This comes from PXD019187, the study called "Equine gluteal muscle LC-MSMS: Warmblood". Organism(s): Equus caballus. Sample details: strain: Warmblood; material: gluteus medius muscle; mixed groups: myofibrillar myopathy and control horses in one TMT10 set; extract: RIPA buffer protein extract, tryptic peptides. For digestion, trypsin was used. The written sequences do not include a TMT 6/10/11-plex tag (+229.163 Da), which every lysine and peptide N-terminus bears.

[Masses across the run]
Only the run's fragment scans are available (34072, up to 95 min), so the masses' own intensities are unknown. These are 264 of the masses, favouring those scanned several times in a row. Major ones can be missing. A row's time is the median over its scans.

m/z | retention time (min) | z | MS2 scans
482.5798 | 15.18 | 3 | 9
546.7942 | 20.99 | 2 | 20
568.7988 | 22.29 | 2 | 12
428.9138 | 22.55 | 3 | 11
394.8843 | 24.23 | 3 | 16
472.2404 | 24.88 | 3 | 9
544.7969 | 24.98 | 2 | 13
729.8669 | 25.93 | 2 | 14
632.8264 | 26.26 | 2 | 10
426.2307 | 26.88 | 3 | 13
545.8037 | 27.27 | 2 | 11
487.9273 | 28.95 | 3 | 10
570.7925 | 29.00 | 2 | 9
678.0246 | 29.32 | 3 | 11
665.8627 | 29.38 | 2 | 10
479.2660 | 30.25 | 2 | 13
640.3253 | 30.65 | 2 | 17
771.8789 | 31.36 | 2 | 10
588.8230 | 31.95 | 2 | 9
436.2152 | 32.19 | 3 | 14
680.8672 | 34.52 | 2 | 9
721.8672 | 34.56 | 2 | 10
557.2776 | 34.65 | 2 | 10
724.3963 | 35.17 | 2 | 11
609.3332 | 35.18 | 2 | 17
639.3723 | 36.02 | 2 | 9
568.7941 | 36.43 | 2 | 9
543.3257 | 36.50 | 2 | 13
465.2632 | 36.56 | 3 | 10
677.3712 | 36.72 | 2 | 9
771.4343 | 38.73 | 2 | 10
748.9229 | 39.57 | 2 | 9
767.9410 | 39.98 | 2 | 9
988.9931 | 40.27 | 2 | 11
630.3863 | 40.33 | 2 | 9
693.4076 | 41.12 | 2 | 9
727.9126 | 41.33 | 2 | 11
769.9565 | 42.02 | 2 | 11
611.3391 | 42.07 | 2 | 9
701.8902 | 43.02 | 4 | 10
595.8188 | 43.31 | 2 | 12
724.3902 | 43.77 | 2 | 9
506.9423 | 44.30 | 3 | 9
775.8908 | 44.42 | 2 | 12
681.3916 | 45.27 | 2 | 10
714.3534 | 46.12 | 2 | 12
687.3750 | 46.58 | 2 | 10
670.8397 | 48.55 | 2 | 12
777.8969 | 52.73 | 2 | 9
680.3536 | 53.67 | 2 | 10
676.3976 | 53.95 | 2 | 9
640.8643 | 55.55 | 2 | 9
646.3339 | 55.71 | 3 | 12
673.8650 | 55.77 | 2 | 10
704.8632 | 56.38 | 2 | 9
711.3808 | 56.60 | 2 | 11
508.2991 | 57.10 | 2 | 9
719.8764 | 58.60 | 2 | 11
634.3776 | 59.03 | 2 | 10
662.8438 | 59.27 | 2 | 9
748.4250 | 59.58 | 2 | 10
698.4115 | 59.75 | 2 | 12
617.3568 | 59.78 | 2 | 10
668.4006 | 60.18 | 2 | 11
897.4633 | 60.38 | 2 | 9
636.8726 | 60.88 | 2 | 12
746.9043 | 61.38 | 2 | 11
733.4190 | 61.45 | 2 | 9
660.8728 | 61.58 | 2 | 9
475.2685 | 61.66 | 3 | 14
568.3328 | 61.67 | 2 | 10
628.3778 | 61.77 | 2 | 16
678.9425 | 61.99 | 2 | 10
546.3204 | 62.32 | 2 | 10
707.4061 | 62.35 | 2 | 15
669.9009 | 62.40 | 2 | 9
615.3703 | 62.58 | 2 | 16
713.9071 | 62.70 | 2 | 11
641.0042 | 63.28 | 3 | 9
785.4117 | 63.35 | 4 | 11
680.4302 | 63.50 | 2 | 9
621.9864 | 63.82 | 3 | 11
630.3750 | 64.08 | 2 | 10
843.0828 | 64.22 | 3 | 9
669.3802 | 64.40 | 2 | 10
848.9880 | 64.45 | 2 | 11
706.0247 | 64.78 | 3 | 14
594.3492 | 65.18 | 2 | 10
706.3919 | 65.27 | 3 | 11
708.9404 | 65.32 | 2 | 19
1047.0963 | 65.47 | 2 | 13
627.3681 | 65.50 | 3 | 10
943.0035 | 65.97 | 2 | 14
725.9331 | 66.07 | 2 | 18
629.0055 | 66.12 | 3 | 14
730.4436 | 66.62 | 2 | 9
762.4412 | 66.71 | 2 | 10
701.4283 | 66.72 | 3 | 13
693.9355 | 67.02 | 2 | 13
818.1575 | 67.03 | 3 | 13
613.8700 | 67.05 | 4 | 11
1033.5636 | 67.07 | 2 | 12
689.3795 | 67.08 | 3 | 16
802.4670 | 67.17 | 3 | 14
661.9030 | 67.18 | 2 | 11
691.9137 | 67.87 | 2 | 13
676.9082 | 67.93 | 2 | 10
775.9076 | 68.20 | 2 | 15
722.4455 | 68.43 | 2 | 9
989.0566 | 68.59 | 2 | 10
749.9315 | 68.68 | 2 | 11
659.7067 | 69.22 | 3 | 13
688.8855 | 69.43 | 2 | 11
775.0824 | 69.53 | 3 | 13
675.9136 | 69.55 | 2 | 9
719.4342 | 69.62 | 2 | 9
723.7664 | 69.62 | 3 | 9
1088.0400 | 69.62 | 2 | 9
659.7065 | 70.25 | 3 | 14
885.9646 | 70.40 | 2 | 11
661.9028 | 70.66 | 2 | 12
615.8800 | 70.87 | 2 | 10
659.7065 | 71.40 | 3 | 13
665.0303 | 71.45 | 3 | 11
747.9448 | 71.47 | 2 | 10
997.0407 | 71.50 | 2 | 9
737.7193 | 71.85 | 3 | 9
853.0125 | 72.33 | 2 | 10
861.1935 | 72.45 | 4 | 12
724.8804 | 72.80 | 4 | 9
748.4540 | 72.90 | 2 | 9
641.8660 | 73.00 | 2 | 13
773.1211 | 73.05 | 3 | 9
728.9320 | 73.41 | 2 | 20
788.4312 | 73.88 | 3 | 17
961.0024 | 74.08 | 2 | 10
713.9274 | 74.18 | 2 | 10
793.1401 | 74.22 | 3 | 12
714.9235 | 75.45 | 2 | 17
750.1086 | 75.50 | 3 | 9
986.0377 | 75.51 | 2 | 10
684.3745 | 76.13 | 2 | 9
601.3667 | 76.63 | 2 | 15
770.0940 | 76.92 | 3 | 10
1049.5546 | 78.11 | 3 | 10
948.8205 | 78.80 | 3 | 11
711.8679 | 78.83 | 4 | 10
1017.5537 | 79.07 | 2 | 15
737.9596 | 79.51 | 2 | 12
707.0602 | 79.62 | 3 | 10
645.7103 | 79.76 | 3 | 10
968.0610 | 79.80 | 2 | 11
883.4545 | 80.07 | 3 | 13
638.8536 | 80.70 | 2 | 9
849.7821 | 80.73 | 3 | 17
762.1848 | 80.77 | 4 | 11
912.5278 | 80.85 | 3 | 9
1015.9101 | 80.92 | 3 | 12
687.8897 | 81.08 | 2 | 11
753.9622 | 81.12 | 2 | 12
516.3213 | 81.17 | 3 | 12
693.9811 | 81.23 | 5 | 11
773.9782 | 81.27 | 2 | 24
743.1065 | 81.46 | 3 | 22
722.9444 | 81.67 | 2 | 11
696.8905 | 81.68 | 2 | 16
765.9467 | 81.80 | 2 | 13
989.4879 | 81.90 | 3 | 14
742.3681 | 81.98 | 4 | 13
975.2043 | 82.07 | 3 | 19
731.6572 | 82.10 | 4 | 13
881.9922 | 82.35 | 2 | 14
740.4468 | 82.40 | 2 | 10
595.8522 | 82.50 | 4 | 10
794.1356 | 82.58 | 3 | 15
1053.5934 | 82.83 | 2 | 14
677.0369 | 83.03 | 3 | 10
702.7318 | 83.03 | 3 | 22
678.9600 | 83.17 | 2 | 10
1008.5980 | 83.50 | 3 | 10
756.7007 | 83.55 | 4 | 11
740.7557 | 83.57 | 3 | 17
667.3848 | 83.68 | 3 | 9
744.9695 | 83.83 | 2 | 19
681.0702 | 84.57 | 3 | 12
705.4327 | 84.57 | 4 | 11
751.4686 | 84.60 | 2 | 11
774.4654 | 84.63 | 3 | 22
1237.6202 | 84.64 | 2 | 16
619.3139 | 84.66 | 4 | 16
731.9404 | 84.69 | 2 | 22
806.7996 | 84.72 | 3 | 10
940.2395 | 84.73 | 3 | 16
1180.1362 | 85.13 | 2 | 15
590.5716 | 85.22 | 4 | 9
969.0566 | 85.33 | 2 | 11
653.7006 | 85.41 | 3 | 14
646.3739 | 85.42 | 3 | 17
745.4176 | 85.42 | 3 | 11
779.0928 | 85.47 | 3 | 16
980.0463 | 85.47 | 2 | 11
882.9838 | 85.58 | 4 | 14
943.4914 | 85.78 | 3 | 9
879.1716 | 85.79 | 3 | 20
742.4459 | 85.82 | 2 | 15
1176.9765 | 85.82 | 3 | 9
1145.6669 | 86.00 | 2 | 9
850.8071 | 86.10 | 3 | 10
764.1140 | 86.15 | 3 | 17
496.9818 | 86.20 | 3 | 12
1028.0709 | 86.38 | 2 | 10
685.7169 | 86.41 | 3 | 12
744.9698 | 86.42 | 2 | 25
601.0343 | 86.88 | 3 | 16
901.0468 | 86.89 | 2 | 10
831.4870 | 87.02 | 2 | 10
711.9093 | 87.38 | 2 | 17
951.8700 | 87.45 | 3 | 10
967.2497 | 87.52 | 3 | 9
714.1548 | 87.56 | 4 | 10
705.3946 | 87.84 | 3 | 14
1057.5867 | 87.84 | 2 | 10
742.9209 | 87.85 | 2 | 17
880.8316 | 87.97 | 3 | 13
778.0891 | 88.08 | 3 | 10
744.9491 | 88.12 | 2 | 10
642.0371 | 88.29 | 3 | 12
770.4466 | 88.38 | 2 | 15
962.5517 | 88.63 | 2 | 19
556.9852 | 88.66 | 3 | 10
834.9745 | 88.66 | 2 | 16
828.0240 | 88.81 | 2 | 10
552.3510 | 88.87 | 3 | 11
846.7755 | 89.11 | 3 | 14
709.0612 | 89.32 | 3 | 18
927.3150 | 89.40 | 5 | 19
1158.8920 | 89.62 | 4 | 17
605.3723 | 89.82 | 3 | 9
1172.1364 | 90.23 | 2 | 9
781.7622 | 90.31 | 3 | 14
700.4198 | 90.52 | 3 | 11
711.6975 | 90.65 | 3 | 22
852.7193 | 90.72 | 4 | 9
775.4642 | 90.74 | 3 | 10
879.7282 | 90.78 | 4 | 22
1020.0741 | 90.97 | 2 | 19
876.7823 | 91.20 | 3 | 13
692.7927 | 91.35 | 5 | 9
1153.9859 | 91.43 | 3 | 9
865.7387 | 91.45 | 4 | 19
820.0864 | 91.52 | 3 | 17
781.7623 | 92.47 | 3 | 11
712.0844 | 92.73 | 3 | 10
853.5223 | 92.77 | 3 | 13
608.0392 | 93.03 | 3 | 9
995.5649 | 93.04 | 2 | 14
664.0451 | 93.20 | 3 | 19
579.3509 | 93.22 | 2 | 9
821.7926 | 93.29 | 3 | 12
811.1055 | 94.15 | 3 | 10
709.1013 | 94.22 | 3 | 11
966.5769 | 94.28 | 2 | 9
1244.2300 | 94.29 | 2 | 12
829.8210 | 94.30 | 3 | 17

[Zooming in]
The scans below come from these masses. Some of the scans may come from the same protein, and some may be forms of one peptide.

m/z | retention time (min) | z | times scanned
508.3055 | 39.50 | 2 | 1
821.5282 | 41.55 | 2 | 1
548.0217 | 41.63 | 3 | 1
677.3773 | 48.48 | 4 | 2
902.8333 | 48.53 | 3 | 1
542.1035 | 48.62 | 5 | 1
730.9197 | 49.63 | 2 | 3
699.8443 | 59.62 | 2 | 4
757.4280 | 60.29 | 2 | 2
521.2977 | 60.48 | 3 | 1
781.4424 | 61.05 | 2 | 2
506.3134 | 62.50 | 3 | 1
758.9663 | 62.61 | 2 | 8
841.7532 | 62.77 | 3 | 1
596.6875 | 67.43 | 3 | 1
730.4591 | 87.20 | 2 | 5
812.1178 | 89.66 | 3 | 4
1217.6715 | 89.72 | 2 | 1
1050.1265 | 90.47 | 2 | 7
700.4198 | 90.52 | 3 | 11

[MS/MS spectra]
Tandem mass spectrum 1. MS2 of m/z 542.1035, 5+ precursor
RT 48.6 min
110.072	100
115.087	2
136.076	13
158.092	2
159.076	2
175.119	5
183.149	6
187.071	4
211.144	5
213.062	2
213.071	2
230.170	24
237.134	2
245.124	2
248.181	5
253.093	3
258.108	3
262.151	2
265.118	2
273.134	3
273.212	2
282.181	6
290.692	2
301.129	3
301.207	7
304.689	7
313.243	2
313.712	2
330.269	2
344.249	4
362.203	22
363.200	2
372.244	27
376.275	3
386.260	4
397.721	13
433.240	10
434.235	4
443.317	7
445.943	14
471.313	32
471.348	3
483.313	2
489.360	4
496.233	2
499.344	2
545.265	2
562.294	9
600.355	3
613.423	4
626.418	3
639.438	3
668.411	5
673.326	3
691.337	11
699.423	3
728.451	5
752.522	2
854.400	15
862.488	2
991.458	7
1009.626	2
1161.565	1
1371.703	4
Assigned peaks: 110.072 [imm H] | 136.076 [imm Y] | 158.092 [y1-NH3] | 159.076 [internal-DA-CO] | 175.119 [y1] | 183.149 [internal-PL-CO] | 187.071 [internal-DA] | 211.144 [internal-PL] | 230.170 [cleaved tag] | 237.134 [internal-VH] | 245.124 [y2-NH3] | 253.093 [internal-HD] | 258.108 [internal-EQ] | 262.151 [y2] | 273.134 [y5-NH3^2+] | 273.212 [a1] | 282.181 [internal-PLA] | 301.129 [internal-HY] | 301.207 [b1] | 304.689 [b4^2+] | 344.249 [a2] | 362.203 [b5^2+] | 363.200 [y3] | 372.244 [b2] | 397.721 [b6^2+] | 433.240 [b7^2+] | 434.235 [y4] | 443.317 [a3] | 445.943 [b9^3+] | 471.313 [b3] | 471.348 [internal-LK] | 496.233 [y8^2+] | 545.265 [y5-NH3] | 562.294 [y5] | 613.423 [internal-AALK] | 639.438 [internal-ALKP] | 668.411 [b9^2+] | 673.326 [y6-H2O] | 691.337 [y6] | 854.400 [y7] | 991.458 [y8] | 1161.565 [y10] | 1371.703 [y12]
Sequence: AAVHDAALKPLAVHYEQATSR (confidence 99%)
Another precursor seems to contribute: IGAEVYHHLK, 3+, precursor 542.32. Ions: 376.275 [y1] | 489.360 [y2] | 600.355 [b4] | 626.418 [y3] | 699.423 [b5] | 862.488 [b6]

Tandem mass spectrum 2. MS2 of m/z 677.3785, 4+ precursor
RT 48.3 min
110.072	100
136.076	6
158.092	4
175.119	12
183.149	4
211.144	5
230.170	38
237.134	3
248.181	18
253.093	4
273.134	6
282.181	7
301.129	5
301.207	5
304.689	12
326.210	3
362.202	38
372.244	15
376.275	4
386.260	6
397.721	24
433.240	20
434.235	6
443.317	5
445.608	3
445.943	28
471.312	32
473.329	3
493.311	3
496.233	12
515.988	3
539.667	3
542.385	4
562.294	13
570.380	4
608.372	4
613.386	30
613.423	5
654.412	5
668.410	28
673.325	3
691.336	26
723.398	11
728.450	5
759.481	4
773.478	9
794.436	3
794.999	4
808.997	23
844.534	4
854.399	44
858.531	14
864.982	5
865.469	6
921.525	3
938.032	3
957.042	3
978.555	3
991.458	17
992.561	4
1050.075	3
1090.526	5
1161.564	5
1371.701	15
The same neutral mass as scan 1, at another charge and at about the same time. The peaks in common include scan 1's y4, y5, y6, y7, y8, y8^2+, y10 and y12.
Assigned peaks: 110.072 [imm H] | 136.076 [imm Y] | 158.092 [y1-NH3] | 175.119 [y1] | 183.149 [internal-PL-CO] | 211.144 [internal-PL] | 230.170 [cleaved tag] | 237.134 [internal-VH] | 253.093 [internal-HD] | 273.134 [y5-NH3^2+] | 282.181 [internal-PLA] | 301.129 [internal-HY] | 301.207 [b1] | 304.689 [b4^2+] | 362.202 [b5^2+] | 372.244 [b2] | 397.721 [b6^2+] | 433.240 [b7^2+] | 434.235 [y4] | 443.317 [a3] | 445.943 [b9^3+] | 471.312 [b3] | 496.233 [y8^2+] | 515.988 [b11^3+] | 539.667 [b12^3+] | 542.385 [internal-ALK] | 562.294 [y5] | 608.372 [b4] | 613.423 [internal-AALK] | 668.410 [b9^2+] | 673.325 [y6-H2O] | 691.336 [y6] | 723.398 [b5] | 773.478 [b11^2+] | 794.436 [b6] | 808.997 [b12^2+] | 854.399 [y7] | 858.531 [b13^2+] | 864.982 [y13^2+] | 865.469 [b7] | 921.525 [y14^2+] | 957.042 [y15^2+] | 978.555 [b8] | 991.458 [y8] | 992.561 [y16^2+] | 1050.075 [y17^2+] | 1090.526 [y9] | 1161.564 [y10] | 1371.701 [y12]
Sequence: AAVHDAALKPLAVHYEQATSR (confidence 99%)

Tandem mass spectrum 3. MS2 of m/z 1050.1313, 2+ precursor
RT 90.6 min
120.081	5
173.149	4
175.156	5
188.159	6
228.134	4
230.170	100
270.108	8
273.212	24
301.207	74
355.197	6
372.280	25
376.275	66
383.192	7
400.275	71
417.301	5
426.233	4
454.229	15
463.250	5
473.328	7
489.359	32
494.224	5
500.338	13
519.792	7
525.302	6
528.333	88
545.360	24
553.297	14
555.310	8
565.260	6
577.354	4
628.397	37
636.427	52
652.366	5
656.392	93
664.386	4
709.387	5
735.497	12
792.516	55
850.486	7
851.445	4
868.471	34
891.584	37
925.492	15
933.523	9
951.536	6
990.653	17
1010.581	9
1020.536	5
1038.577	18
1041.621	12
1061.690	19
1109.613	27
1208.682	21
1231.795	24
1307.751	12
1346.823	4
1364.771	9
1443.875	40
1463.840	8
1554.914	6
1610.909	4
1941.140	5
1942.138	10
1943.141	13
Assigned peaks: 120.081 [imm F] | 228.134 [internal-VQ] | 230.170 [cleaved tag] | 270.108 [internal-PDG] | 273.212 [a1] | 301.207 [b1] | 372.280 [a2] | 376.275 [y1] | 383.192 [internal-PDGL] | 400.275 [b2] | 454.229 [internal-PDGLA] | 489.359 [y2] | 500.338 [a3] | 528.333 [b3] | 553.297 [internal-PDGLAV] | 628.397 [a4] | 636.427 [y3] | 656.392 [b4] | 735.497 [y4] | 792.516 [y5] | 851.445 [b6-NH3] | 868.471 [b6] | 891.584 [y6] | 925.492 [b7] | 990.653 [y7] | 1010.581 [a8] | 1038.577 [b8] | 1041.621 [p-NH3^2+] | 1061.690 [y8] | 1109.613 [b9] | 1208.682 [b10] | 1231.795 [y10] | 1307.751 [b11] | 1346.823 [y11] | 1364.771 [b12] | 1443.875 [y12] | 1463.840 [b13] | 1554.914 [y13-NH3] | 1610.909 [b14]
Sequence: AVQQPDGLAVVGVFLK (confidence 99%)

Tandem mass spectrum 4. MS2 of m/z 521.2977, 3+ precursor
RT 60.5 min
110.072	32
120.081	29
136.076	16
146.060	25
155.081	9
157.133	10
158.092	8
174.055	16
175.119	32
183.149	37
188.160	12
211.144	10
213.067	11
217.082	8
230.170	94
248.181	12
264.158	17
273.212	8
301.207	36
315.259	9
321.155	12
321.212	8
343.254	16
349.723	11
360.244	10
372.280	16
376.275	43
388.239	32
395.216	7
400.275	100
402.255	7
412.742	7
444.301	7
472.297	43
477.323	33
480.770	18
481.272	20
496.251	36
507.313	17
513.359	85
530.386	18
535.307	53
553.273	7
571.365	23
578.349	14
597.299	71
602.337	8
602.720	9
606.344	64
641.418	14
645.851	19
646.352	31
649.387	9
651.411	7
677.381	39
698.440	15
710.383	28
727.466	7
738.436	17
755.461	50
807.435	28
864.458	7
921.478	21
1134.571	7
Assigned peaks: 136.076 [imm Y] | 158.092 [y1-NH3] | 175.119 [y1] | 230.170 [cleaved tag] | 273.212 [a1] | 301.207 [b1] | 321.155 [y2-NH3] | 372.280 [a2] | 395.216 [y7-H2O^2+] | 400.275 [b2] | 496.251 [y4] | 513.359 [b3] | 597.299 [y5] | 641.418 [b4] | 698.440 [b5] | 710.383 [y6] | 727.466 [a6] | 738.436 [b6-NH3] | 755.461 [b6] | 807.435 [y7] | 864.458 [y8] | 921.478 [y9]
Sequence: AVLQGGPLTGTYR (confidence 99%)

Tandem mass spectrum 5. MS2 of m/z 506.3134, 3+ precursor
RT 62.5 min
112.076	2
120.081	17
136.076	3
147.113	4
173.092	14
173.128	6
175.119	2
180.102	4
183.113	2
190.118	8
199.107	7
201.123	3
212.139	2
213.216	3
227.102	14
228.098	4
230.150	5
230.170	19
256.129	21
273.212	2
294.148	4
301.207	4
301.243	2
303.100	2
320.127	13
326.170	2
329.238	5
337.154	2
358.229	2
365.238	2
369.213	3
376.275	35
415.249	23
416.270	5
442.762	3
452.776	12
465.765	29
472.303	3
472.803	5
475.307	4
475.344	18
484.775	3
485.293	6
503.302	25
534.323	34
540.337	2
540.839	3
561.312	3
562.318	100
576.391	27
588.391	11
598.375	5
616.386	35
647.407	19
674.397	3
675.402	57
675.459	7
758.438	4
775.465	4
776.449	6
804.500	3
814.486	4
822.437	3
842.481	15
Assigned peaks: 230.170 [cleaved tag] | 301.243 [a1] | 326.170 [internal-PEV] | 329.238 [b1] | 376.275 [y1] | 416.270 [b2] | 475.307 [a3] | 475.344 [y2] | 485.293 [b3-H2O] | 503.302 [b3] | 576.391 [y3] | 588.391 [a4] | 598.375 [b4-H2O] | 616.386 [b4] | 675.459 [y4] | 804.500 [y5] | 814.486 [a6] | 842.481 [b6]
Sequence: VSSLPEVTVK (confidence 99%)

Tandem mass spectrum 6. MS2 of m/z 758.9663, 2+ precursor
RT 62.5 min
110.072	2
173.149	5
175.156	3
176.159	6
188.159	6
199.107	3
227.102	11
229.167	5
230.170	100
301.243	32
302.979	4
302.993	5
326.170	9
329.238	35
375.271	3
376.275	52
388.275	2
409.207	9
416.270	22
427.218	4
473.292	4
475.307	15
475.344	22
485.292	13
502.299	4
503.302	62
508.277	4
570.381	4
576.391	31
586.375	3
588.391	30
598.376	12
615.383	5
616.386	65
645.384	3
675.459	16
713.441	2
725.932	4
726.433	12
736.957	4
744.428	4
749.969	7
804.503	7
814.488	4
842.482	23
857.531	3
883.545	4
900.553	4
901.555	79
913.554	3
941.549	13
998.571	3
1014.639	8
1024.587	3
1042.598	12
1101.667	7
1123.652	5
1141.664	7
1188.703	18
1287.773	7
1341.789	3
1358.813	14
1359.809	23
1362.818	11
Same neutral mass as scan 5, in a different charge state and at about the same time. Shared peaks include that scan's b3, b4, b6, y1, y2, y3, y4 and y5.
Assigned peaks: 199.107 [internal-PE-CO] | 227.102 [internal-PE] | 230.170 [cleaved tag] | 301.243 [a1] | 326.170 [internal-PEV] | 329.238 [b1] | 376.275 [y1] | 388.275 [a2] | 416.270 [b2] | 427.218 [internal-SLPE] | 475.307 [a3] | 475.344 [y2] | 485.292 [b3-H2O] | 503.302 [b3] | 576.391 [y3] | 588.391 [a4] | 598.376 [b4-H2O] | 616.386 [b4] | 675.459 [y4] | 713.441 [b5] | 749.969 [p-H2O^2+] | 804.503 [y5] | 814.488 [a6] | 842.482 [b6] | 883.545 [y6-H2O] | 901.555 [y6] | 913.554 [a7] | 941.549 [b7] | 1014.639 [y7] | 1024.587 [b8-H2O] | 1042.598 [b8] | 1101.667 [y8] | 1123.652 [b9-H2O] | 1141.664 [b9] | 1188.703 [y9]
Sequence: VSSLPEVTVK (confidence 99%)

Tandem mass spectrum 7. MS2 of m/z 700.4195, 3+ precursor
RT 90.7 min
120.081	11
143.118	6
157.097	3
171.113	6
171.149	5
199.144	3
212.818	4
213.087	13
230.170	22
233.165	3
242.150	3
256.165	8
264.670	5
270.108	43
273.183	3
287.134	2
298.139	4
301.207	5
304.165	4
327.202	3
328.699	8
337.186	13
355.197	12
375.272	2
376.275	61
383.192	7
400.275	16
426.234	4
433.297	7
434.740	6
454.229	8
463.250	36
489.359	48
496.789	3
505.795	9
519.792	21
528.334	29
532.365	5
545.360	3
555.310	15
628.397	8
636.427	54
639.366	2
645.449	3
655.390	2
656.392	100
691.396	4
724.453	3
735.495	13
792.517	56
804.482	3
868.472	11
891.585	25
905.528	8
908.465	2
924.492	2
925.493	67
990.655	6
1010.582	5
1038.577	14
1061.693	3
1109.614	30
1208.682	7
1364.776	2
The same neutral mass as scan 3, at another charge and at about the same time. The peaks in common include scan 3's y1, y2, y3, y4, y5, y6, y7 and y8.
Assigned peaks: 120.081 [imm F] | 143.118 [internal-GL-CO] | 157.097 [internal-VG] | 171.113 [internal-GL] | 171.149 [internal-VV-CO] | 199.144 [internal-VV] | 213.087 [internal-PD] | 230.170 [cleaved tag] | 242.150 [internal-GLA] | 256.165 [internal-VVG] | 270.108 [internal-PDG] | 301.207 [b1] | 304.165 [internal-GVF] | 327.202 [internal-AVVG] | 376.275 [y1] | 383.192 [internal-PDGL] | 400.275 [b2] | 454.229 [internal-PDGLA] | 489.359 [y2] | 528.334 [b3] | 628.397 [a4] | 636.427 [y3] | 639.366 [b4-NH3] | 656.392 [b4] | 735.495 [y4] | 792.517 [y5] | 868.472 [b6] | 891.585 [y6] | 908.465 [b7-NH3] | 925.493 [b7] | 990.655 [y7] | 1010.582 [a8] | 1038.577 [b8] | 1061.693 [y8] | 1109.614 [b9] | 1208.682 [b10] | 1364.776 [b12]
Sequence: AVQQPDGLAVVGVFLK (confidence 99%)

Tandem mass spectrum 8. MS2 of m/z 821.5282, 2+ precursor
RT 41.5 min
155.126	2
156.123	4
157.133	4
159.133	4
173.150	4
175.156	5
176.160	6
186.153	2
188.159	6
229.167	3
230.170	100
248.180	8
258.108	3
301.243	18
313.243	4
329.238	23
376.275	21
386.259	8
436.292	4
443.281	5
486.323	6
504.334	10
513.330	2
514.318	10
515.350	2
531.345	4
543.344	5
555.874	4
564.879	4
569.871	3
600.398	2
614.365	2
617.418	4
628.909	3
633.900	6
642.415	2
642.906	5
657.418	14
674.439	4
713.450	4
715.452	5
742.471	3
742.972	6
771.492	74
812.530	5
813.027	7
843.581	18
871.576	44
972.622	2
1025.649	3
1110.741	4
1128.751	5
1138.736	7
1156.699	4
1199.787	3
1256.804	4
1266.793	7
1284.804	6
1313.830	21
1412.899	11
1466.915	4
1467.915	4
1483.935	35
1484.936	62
Assigned peaks: 230.170 [cleaved tag] | 301.243 [a1] | 329.238 [b1] | 376.275 [y1] | 386.259 [b2] | 436.292 [b5^2+] | 443.281 [b3] | 486.323 [y2-H2O] | 504.334 [y2] | 513.330 [b7^2+] | 514.318 [b4] | 543.344 [internal-GGAK] | 564.879 [y6^2+] | 569.871 [b8^2+] | 600.398 [y7^2+] | 617.418 [y3] | 628.909 [y8^2+] | 633.900 [b9^2+] | 657.418 [y9^2+] | 674.439 [y4] | 771.492 [y5] | 812.530 [p-H2O^2+] | 813.027 [p-NH3^2+] | 843.581 [a5] | 871.576 [b5] | 1025.649 [b7] | 1110.741 [a8] | 1128.751 [y6] | 1138.736 [b8] | 1199.787 [y7] | 1256.804 [y8] | 1266.793 [b9] | 1313.830 [y9]
Sequence: VGGAKPGLQK (confidence 99%)

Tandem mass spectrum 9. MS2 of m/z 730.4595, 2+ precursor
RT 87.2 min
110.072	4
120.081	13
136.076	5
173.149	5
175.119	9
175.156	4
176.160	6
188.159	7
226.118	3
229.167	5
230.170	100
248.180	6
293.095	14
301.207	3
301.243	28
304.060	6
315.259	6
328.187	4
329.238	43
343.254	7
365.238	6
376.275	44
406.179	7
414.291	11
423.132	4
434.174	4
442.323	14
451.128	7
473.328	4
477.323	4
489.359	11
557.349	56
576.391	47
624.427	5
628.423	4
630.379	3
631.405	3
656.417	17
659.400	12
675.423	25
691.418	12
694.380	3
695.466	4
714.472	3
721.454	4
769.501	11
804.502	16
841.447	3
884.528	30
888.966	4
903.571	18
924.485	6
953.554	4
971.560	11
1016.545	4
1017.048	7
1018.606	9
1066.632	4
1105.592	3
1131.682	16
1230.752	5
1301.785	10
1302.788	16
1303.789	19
Assigned peaks: 230.170 [cleaved tag] | 301.243 [a1] | 328.187 [internal-LDV] | 329.238 [b1] | 376.275 [y1] | 442.323 [b2] | 489.359 [y2] | 557.349 [b3] | 576.391 [y3] | 628.423 [a4] | 656.417 [b4] | 691.418 [y4] | 721.454 [p-H2O^2+] | 769.501 [b5] | 804.502 [y5] | 884.528 [b6] | 903.571 [y6] | 953.554 [b7-H2O] | 971.560 [b7] | 1018.606 [y7] | 1066.632 [b8-H2O] | 1131.682 [y8]
Sequence: VLDVLDSIK (confidence 99%)

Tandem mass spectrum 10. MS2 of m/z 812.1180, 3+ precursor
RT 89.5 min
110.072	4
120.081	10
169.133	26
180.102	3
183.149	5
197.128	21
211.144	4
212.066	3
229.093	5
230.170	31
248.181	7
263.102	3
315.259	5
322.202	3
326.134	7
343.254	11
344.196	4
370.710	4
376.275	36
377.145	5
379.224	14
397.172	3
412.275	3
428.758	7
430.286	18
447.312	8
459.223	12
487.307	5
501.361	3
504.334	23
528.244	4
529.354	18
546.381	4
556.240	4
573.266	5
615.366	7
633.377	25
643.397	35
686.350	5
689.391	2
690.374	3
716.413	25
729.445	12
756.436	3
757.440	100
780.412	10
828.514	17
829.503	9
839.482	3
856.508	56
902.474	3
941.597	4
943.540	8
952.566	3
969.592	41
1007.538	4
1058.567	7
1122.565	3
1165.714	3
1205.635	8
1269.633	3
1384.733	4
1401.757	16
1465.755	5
Assigned peaks: 120.081 [imm F] | 169.133 [internal-PV-CO] | 183.149 [internal-LP-CO] | 197.128 [internal-PV] | 211.144 [internal-LP] | 229.093 [internal-NN] | 230.170 [cleaved tag] | 263.102 [internal-FD] | 315.259 [a1] | 343.254 [b1] | 344.196 [internal-PVF] | 376.275 [y1] | 377.145 [internal-FDN] | 412.275 [b2-H2O] | 430.286 [b2] | 459.223 [internal-PVFD] | 487.307 [y2-NH3] | 501.361 [a3] | 504.334 [y2] | 529.354 [b3] | 573.266 [internal-PVFDN] | 615.366 [y3-H2O] | 633.377 [y3] | 643.397 [b4] | 686.350 [internal-PVFDNL] | 716.413 [y4-CH4SO] | 729.445 [a5] | 757.440 [b5] | 780.412 [y4] | 828.514 [a6] | 829.503 [y5-CH4SO] | 839.482 [b6-NH3] | 856.508 [b6] | 941.597 [a7] | 943.540 [y6-CH4SO] | 952.566 [b7-NH3] | 969.592 [b7] | 1007.538 [y6] | 1058.567 [y7-CH4SO] | 1122.565 [y7] | 1165.714 [b9] | 1205.635 [y8-CH4SO] | 1269.633 [y8] | 1401.757 [y10-CH4SO] | 1465.755 [y10]
Sequence: ISVNNVLPVFDNLM(+15.99)EQK (confidence 99%)

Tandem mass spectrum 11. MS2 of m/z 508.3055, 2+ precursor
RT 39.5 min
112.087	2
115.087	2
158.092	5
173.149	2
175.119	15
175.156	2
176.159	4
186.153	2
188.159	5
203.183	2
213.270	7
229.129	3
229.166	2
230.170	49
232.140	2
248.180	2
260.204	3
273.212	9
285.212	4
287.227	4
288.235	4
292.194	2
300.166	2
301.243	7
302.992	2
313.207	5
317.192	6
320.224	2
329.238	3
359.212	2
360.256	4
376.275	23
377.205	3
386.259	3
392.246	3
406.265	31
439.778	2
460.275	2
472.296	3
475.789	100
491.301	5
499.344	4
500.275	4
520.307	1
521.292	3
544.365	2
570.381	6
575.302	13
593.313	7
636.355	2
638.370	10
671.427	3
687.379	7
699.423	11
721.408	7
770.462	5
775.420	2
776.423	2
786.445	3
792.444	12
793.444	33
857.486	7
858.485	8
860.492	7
Assigned peaks: 112.087 [imm R-NH3] | 158.092 [y1-NH3] | 175.119 [y1] | 229.129 [y2-NH3] | 230.170 [cleaved tag] | 300.166 [y3-NH3] | 301.243 [a1] | 317.192 [y3] | 329.238 [b1] | 386.259 [b2] | 499.344 [b3] | 570.381 [b4] | 671.427 [a5] | 687.379 [y7] | 699.423 [b5] | 770.462 [b6]
Sequence: VGLAEAAR (confidence 99%)

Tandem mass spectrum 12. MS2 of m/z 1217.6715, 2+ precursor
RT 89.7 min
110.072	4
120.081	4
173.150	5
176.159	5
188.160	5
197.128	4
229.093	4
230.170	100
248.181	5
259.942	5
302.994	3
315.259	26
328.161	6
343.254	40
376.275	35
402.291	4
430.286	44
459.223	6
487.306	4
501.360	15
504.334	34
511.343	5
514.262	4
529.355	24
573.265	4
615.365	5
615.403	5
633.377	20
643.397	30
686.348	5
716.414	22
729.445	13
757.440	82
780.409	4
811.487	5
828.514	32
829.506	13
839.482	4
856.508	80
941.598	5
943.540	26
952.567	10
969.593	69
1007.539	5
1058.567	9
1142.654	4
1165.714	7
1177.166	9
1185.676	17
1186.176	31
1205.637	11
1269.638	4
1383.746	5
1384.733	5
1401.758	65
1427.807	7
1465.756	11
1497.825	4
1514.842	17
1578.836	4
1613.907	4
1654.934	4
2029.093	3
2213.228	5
The same neutral mass as scan 10, at another charge and at about the same time. Shared peaks include scan 10's b9, y1, y2, y3, y4, y6, y8 and y10.
Assigned peaks: 120.081 [imm F] | 197.128 [internal-PV] | 229.093 [internal-NN] | 230.170 [cleaved tag] | 315.259 [a1] | 328.161 [internal-VNN] | 343.254 [b1] | 376.275 [y1] | 402.291 [a2] | 430.286 [b2] | 459.223 [internal-PVFD] | 487.306 [y2-NH3] | 501.360 [a3] | 504.334 [y2] | 511.343 [b3-H2O] | 529.355 [b3] | 573.265 [internal-PVFDN] | 615.365 [y3-H2O] | 615.403 [a4] | 633.377 [y3] | 643.397 [b4] | 686.348 [internal-PVFDNL] | 716.414 [y4-CH4SO] | 729.445 [a5] | 757.440 [b5] | 780.409 [y4] | 828.514 [a6] | 839.482 [b6-NH3] | 856.508 [b6] | 941.598 [a7] | 943.540 [y6-CH4SO] | 952.567 [b7-NH3] | 969.593 [b7] | 1007.539 [y6] | 1058.567 [y7-CH4SO] | 1165.714 [b9] | 1185.676 [p-CH4SO^2+] | 1186.176 [p-CH4SO^2+ 13C] | 1205.637 [y8-CH4SO] | 1269.638 [y8] | 1401.758 [y10-CH4SO] | 1427.807 [b11] | 1465.756 [y10] | 1514.842 [y11-CH4SO] | 1578.836 [y11] | 1613.907 [y12-CH4SO] | 1654.934 [b13]
Sequence: ISVNNVLPVFDNLM(+15.99)EQK (confidence 99%)

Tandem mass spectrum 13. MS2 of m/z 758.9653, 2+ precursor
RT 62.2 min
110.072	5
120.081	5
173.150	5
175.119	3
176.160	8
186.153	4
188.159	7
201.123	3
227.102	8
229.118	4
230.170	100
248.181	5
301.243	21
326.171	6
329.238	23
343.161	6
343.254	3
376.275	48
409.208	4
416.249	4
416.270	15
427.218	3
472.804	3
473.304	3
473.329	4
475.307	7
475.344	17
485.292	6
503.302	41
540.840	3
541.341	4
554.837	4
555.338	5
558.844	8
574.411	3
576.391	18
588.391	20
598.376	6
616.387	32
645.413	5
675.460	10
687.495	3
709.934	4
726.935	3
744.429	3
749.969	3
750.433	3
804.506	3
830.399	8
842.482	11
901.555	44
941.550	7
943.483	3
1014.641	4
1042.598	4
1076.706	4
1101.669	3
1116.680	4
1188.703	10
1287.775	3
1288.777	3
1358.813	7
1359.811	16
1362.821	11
Same precursor as scan 6 and at about the same time. Shared peaks include scan 6's y2, y3, y4, y5, y6, y7, y8 and y9.
Assigned peaks: 201.123 [internal-SL] | 227.102 [internal-PE] | 229.118 [internal-EV] | 230.170 [cleaved tag] | 301.243 [a1] | 326.171 [internal-PEV] | 329.238 [b1] | 376.275 [y1] | 416.270 [b2] | 427.218 [internal-SLPE] | 475.307 [a3] | 475.344 [y2] | 485.292 [b3-H2O] | 503.302 [b3] | 576.391 [y3] | 588.391 [a4] | 598.376 [b4-H2O] | 616.387 [b4] | 675.460 [y4] | 749.969 [p-H2O^2+] | 804.506 [y5] | 842.482 [b6] | 901.555 [y6] | 941.550 [b7] | 1014.641 [y7] | 1042.598 [b8] | 1101.669 [y8] | 1188.703 [y9]
Sequence: VSSLPEVTVK (confidence 99%)

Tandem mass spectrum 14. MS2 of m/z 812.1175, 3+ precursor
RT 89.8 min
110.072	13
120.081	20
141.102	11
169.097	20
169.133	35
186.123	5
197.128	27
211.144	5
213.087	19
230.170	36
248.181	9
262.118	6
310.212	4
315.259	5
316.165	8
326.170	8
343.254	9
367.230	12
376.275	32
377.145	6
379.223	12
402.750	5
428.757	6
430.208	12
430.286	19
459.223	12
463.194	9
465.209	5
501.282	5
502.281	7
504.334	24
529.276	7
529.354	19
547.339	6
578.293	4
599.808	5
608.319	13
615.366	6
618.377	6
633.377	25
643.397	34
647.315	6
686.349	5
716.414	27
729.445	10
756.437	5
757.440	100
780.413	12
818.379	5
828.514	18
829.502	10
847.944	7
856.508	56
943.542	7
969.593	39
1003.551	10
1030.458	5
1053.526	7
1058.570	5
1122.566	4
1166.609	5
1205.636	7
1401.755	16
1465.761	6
The same precursor as scan 10 and at about the same time. Shared peaks include scan 10's b6, b7, y1, y2, y3, y4, y7 and y10.
Assigned peaks: 120.081 [imm F] | 169.133 [internal-PV-CO] | 197.128 [internal-PV] | 211.144 [internal-LP] | 230.170 [cleaved tag] | 310.212 [internal-VLP] | 315.259 [a1] | 343.254 [b1] | 376.275 [y1] | 377.145 [internal-FDN] | 430.286 [b2] | 459.223 [internal-PVFD] | 504.334 [y2] | 529.354 [b3] | 615.366 [y3-H2O] | 633.377 [y3] | 643.397 [b4] | 686.349 [internal-PVFDNL] | 716.414 [y4-CH4SO] | 729.445 [a5] | 757.440 [b5] | 780.413 [y4] | 828.514 [a6] | 829.502 [y5-CH4SO] | 856.508 [b6] | 943.542 [y6-CH4SO] | 969.593 [b7] | 1058.570 [y7-CH4SO] | 1122.566 [y7] | 1205.636 [y8-CH4SO] | 1401.755 [y10-CH4SO] | 1465.761 [y10]
Sequence: ISVNNVLPVFDNLM(+15.99)EQK (confidence 99%)

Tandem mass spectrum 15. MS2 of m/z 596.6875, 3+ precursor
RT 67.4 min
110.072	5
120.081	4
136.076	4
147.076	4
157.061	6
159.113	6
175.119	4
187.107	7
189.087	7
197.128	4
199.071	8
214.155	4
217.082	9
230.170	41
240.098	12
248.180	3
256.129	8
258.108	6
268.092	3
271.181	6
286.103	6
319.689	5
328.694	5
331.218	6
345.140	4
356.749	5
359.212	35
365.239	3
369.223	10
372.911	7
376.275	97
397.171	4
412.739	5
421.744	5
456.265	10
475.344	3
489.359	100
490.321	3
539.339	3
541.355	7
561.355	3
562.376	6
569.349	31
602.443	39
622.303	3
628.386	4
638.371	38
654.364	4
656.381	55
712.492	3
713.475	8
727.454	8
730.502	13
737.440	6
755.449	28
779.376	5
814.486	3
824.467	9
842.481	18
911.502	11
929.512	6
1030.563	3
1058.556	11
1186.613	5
Assigned peaks: 159.113 [internal-SV-CO] | 187.107 [internal-SV] | 189.087 [internal-SE-CO] | 199.071 [internal-SE-H2O] | 217.082 [internal-SE] | 230.170 [cleaved tag] | 240.098 [internal-EQ-H2O] | 258.108 [internal-EQ] | 331.218 [a1] | 345.140 [internal-SEQ] | 359.212 [b1] | 376.275 [y1] | 456.265 [b2] | 489.359 [y2] | 541.355 [a3] | 569.349 [b3] | 602.443 [y3] | 628.386 [a4] | 638.371 [b4-H2O] | 656.381 [b4] | 712.492 [y4-H2O] | 713.475 [y4-NH3] | 727.454 [a5] | 730.502 [y4] | 737.440 [b5-H2O] | 755.449 [b5] | 814.486 [a6] | 824.467 [b6-H2O] | 842.481 [b6] | 911.502 [b7-H2O] | 929.512 [b7] | 1030.563 [a8] | 1058.556 [b8] | 1186.613 [b9]
Sequence: EPISVSSEQLLK (confidence 99%)

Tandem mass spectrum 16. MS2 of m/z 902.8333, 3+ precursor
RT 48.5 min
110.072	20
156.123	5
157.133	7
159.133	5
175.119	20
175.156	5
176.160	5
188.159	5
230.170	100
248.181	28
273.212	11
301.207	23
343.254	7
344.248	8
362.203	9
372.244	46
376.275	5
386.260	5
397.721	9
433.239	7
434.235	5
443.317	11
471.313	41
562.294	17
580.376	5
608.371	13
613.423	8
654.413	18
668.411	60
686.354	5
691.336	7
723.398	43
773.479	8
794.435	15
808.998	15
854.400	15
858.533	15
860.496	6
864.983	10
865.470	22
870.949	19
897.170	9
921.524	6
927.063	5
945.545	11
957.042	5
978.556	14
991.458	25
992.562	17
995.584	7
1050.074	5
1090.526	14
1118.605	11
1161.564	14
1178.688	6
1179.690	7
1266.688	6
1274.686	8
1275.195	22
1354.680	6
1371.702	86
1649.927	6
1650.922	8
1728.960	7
The same neutral mass as scan 1, at another charge and at about the same time. Shared peaks include scan 1's y1, y4, y5, y6, y7, y8, y10 and y12.
Assigned peaks: 110.072 [imm H] | 175.119 [y1] | 230.170 [cleaved tag] | 273.212 [a1] | 301.207 [b1] | 344.248 [a2] | 362.203 [b5^2+] | 372.244 [b2] | 397.721 [b6^2+] | 433.239 [b7^2+] | 434.235 [y4] | 443.317 [a3] | 471.313 [b3] | 562.294 [y5] | 580.376 [a4] | 608.371 [b4] | 613.423 [internal-AALK] | 668.411 [b9^2+] | 686.354 [y12^2+] | 691.336 [y6] | 723.398 [b5] | 773.479 [b11^2+] | 794.435 [b6] | 808.998 [b12^2+] | 854.400 [y7] | 858.533 [b13^2+] | 864.983 [y13^2+] | 865.470 [b7] | 897.170 [p-NH3^3+] | 921.524 [y14^2+] | 927.063 [b14^2+] | 957.042 [y15^2+] | 978.556 [b8] | 991.458 [y8] | 992.562 [y16^2+] | 1050.074 [y17^2+] | 1090.526 [y9] | 1118.605 [y18^2+] | 1161.564 [y10] | 1354.680 [y12-NH3] | 1371.702 [y12] | 1728.960 [y13]
Sequence: AAVHDAALKPLAVHYEQATSR (confidence 99%)

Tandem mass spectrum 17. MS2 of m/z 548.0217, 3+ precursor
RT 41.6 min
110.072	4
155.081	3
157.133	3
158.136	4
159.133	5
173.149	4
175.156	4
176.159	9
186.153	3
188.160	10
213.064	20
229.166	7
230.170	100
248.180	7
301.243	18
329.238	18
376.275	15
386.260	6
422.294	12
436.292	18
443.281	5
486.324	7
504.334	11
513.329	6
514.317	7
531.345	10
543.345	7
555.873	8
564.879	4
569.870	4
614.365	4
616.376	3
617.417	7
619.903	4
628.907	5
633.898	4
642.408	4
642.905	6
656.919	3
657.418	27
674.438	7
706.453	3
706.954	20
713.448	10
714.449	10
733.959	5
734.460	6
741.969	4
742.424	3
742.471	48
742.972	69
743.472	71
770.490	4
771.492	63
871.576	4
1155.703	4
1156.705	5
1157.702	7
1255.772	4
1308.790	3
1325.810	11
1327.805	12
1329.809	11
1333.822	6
The same neutral mass as scan 8, at another charge and at about the same time. The peaks in common include that scan's y1, y2, y3, y4, y5, y6^2+, y8^2+ and y9^2+.
Assigned peaks: 230.170 [cleaved tag] | 301.243 [a1] | 329.238 [b1] | 376.275 [y1] | 386.260 [b2] | 436.292 [b5^2+] | 443.281 [b3] | 486.324 [y2-H2O] | 504.334 [y2] | 513.329 [b7^2+] | 514.317 [b4] | 543.345 [internal-GGAK] | 564.879 [y6^2+] | 569.870 [b8^2+] | 617.417 [y3] | 628.907 [y8^2+] | 633.898 [b9^2+] | 657.418 [y9^2+] | 674.438 [y4] | 771.492 [y5] | 871.576 [b5]
Sequence: VGGAKPGLQK (confidence 99%)

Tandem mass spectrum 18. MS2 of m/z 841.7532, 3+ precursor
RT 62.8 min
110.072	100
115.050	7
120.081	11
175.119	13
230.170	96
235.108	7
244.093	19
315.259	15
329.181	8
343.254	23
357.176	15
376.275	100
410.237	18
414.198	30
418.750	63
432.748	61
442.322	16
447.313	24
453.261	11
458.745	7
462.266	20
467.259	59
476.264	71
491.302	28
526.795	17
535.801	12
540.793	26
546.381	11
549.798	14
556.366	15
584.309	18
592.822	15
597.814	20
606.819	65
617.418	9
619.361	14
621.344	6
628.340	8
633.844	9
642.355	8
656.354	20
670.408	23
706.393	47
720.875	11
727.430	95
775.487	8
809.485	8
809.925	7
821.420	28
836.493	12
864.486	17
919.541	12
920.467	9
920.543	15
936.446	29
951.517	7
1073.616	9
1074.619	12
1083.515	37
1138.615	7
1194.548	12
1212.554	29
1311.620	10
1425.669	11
Assigned peaks: 110.072 [imm H] | 120.081 [imm F] | 230.170 [cleaved tag] | 235.108 [internal-SF] | 244.093 [internal-QD] | 315.259 [a1] | 343.254 [b1] | 376.275 [y1] | 432.748 [b6^2+] | 442.322 [b2] | 467.259 [b7-H2O^2+] | 476.264 [b7^2+] | 491.302 [y2] | 540.793 [b8-H2O^2+] | 549.798 [b8^2+] | 556.366 [b3] | 597.814 [b9-H2O^2+] | 606.819 [b9^2+] | 619.361 [y3] | 656.354 [b10^2+] | 670.408 [b4] | 706.393 [y4] | 720.875 [b11^2+] | 727.430 [b5] | 821.420 [y5] | 836.493 [a6] | 864.486 [b6] | 936.446 [y6] | 951.517 [b7] | 1083.515 [y7] | 1194.548 [y8-H2O] | 1212.554 [y8] | 1311.620 [y9] | 1425.669 [y10]
Sequence: IVNNGHSFNVEFDDSQDK (confidence 99%)

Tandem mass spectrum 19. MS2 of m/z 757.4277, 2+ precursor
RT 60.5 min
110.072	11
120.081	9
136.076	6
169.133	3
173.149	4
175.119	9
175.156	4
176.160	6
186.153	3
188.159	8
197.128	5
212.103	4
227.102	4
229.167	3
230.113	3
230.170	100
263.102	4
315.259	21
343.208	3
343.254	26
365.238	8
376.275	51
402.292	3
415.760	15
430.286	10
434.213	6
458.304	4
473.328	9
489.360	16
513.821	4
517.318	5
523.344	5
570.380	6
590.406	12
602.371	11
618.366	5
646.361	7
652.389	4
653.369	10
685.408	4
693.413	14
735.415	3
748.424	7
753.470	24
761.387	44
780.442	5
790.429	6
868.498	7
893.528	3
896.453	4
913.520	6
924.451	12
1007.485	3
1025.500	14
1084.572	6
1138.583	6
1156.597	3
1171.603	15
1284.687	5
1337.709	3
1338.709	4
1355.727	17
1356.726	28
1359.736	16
Assigned peaks: 136.076 [imm Y] | 230.170 [cleaved tag] | 315.259 [a1] | 343.254 [b1] | 376.275 [y1] | 402.292 [a2] | 430.286 [b2] | 489.360 [y2] | 517.318 [b3] | 590.406 [y3] | 618.366 [a4] | 646.361 [b4] | 748.424 [p-H2O^2+] | 753.470 [y4] | 761.387 [b5] | 868.498 [y5] | 896.453 [a6] | 924.451 [b6] | 1007.485 [b7-H2O] | 1025.500 [b7] | 1084.572 [y7] | 1138.583 [b8] | 1171.603 [y8]
Sequence: LSSEDYTLK (confidence 99%)

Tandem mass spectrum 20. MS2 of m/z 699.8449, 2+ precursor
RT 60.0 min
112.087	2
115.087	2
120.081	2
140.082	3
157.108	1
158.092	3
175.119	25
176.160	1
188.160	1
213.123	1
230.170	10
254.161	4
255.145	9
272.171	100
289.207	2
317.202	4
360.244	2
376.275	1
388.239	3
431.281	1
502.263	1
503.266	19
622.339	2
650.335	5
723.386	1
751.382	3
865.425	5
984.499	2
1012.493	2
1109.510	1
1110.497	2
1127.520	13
Assigned peaks: 112.087 [imm R-NH3] | 120.081 [imm F] | 157.108 [y1-H2O] | 158.092 [y1-NH3] | 175.119 [y1] | 230.170 [cleaved tag] | 254.161 [y2-H2O] | 255.145 [y2-NH3] | 272.171 [y2] | 289.207 [a1] | 317.202 [b1] | 360.244 [a2] | 388.239 [b2] | 503.266 [b3] | 622.339 [a4] | 650.335 [b4] | 723.386 [a5] | 751.382 [b5] | 865.425 [b6] | 984.499 [a7] | 1012.493 [b7] | 1109.510 [b8-H2O] | 1110.497 [b8-NH3] | 1127.520 [b8]
Sequence: SADFTNFDPR (confidence 99%)

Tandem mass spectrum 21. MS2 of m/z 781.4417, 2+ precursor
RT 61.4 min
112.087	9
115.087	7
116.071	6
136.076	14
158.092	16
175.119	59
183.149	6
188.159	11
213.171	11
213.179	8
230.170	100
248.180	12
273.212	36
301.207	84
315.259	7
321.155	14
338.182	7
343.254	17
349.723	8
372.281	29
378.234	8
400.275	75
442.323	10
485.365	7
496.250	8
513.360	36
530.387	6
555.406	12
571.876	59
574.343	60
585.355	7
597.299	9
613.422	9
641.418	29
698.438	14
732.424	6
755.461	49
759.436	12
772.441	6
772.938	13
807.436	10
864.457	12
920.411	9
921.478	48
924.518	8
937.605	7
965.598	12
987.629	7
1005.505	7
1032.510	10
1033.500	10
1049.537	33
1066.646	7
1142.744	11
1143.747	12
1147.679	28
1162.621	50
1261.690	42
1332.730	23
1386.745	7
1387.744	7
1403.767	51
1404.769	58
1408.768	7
The same neutral mass as scan 4, in a different charge state. Shared peaks include that scan's b5, b6, y1, y4, y5, y7, y8 and y9.
Assigned peaks: 112.087 [imm R-NH3] | 136.076 [imm Y] | 158.092 [y1-NH3] | 175.119 [y1] | 230.170 [cleaved tag] | 273.212 [a1] | 301.207 [b1] | 321.155 [y2-NH3] | 338.182 [y2] | 372.281 [a2] | 400.275 [b2] | 485.365 [a3] | 496.250 [y4] | 513.360 [b3] | 597.299 [y5] | 613.422 [a4] | 641.418 [b4] | 698.438 [b5] | 755.461 [b6] | 772.441 [p-H2O^2+] | 772.938 [p-NH3^2+] | 807.436 [y7] | 864.457 [y8] | 921.478 [y9] | 937.605 [a8] | 965.598 [b8] | 1032.510 [y10-NH3] | 1049.537 [y10] | 1066.646 [b9] | 1162.621 [y11] | 1261.690 [y12]
Sequence: AVLQGGPLTGTYR (confidence 99%)

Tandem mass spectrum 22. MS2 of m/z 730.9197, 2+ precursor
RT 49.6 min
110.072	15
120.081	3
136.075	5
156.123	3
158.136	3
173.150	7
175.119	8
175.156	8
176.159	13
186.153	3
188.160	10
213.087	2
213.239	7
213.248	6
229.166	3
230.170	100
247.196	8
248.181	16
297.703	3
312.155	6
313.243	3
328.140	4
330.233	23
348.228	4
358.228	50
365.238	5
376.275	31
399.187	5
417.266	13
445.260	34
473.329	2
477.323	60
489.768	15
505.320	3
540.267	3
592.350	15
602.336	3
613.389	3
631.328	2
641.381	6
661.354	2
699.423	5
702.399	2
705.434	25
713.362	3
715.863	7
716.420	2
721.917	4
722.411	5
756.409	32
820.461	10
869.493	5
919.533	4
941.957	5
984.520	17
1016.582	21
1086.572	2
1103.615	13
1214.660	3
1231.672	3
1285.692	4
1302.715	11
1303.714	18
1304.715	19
Assigned peaks: 230.170 [cleaved tag] | 312.155 [internal-PVD] | 330.233 [a1] | 358.228 [b1] | 376.275 [y1] | 399.187 [internal-SPVD] | 417.266 [a2] | 445.260 [b2] | 477.323 [y2] | 540.267 [internal-PVDID] | 592.350 [y3] | 613.389 [a4] | 641.381 [b4] | 705.434 [y4] | 721.917 [p-H2O^2+] | 722.411 [p-NH3^2+] | 756.409 [b5] | 820.461 [y5] | 869.493 [b6] | 919.533 [y6] | 984.520 [b7] | 1016.582 [y7] | 1103.615 [y8]
Sequence: QSPVDIDTK (confidence 99%)

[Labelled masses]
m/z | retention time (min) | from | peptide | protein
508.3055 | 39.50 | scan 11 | VGLAEAAR | CTSD
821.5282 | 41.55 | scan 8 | VGGAKPGLQK | CA2
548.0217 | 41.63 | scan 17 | VGGAKPGLQK | CA2
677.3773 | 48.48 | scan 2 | AAVHDAALKPLAVHYEQATSR | CA2
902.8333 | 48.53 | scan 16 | AAVHDAALKPLAVHYEQATSR | CA2
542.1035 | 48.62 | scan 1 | AAVHDAALKPLAVHYEQATSR | CA2
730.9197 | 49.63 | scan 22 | QSPVDIDTK | CA2
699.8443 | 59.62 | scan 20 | SADFTNFDPR | CA2
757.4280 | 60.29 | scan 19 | LSSEDYTLK | CTSD
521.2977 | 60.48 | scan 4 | AVLQGGPLTGTYR | CA2
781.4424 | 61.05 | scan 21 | AVLQGGPLTGTYR | CA2
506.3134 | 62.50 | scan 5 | VSSLPEVTVK | CTSD
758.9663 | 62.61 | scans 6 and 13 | VSSLPEVTVK | CTSD
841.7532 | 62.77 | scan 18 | IVNNGHSFNVEFDDSQDK | CA2
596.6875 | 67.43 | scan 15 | EPISVSSEQLLK | CA2
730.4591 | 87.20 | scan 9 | VLDVLDSIK | CA2
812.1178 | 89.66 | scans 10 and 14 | ISVNNVLPVFDNLM(+15.99)EQK | CTSD
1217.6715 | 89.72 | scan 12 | ISVNNVLPVFDNLM(+15.99)EQK | CTSD
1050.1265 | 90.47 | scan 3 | AVQQPDGLAVVGVFLK | CA2
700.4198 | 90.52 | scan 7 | AVQQPDGLAVVGVFLK | CA2

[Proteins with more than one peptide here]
- Scans 1, 2, 3, 4, 7, 8, 9, 15, 16, 17, 18, 20, 21 and 22: 9 peptides of Carbonic anhydrase (CA2, F6YS25). These scans cover residues 117-146, 148-178, 222-256, 261-270 and 302-313 of its 349 residues.
- Scans 5, 6, 10, 11, 12, 13, 14 and 19: 4 peptides of Cathepsin D (CTSD, A0A3Q2KW49). These scans cover residues 208-224, 334-343, 351-359 and 406-413 of its 414 residues.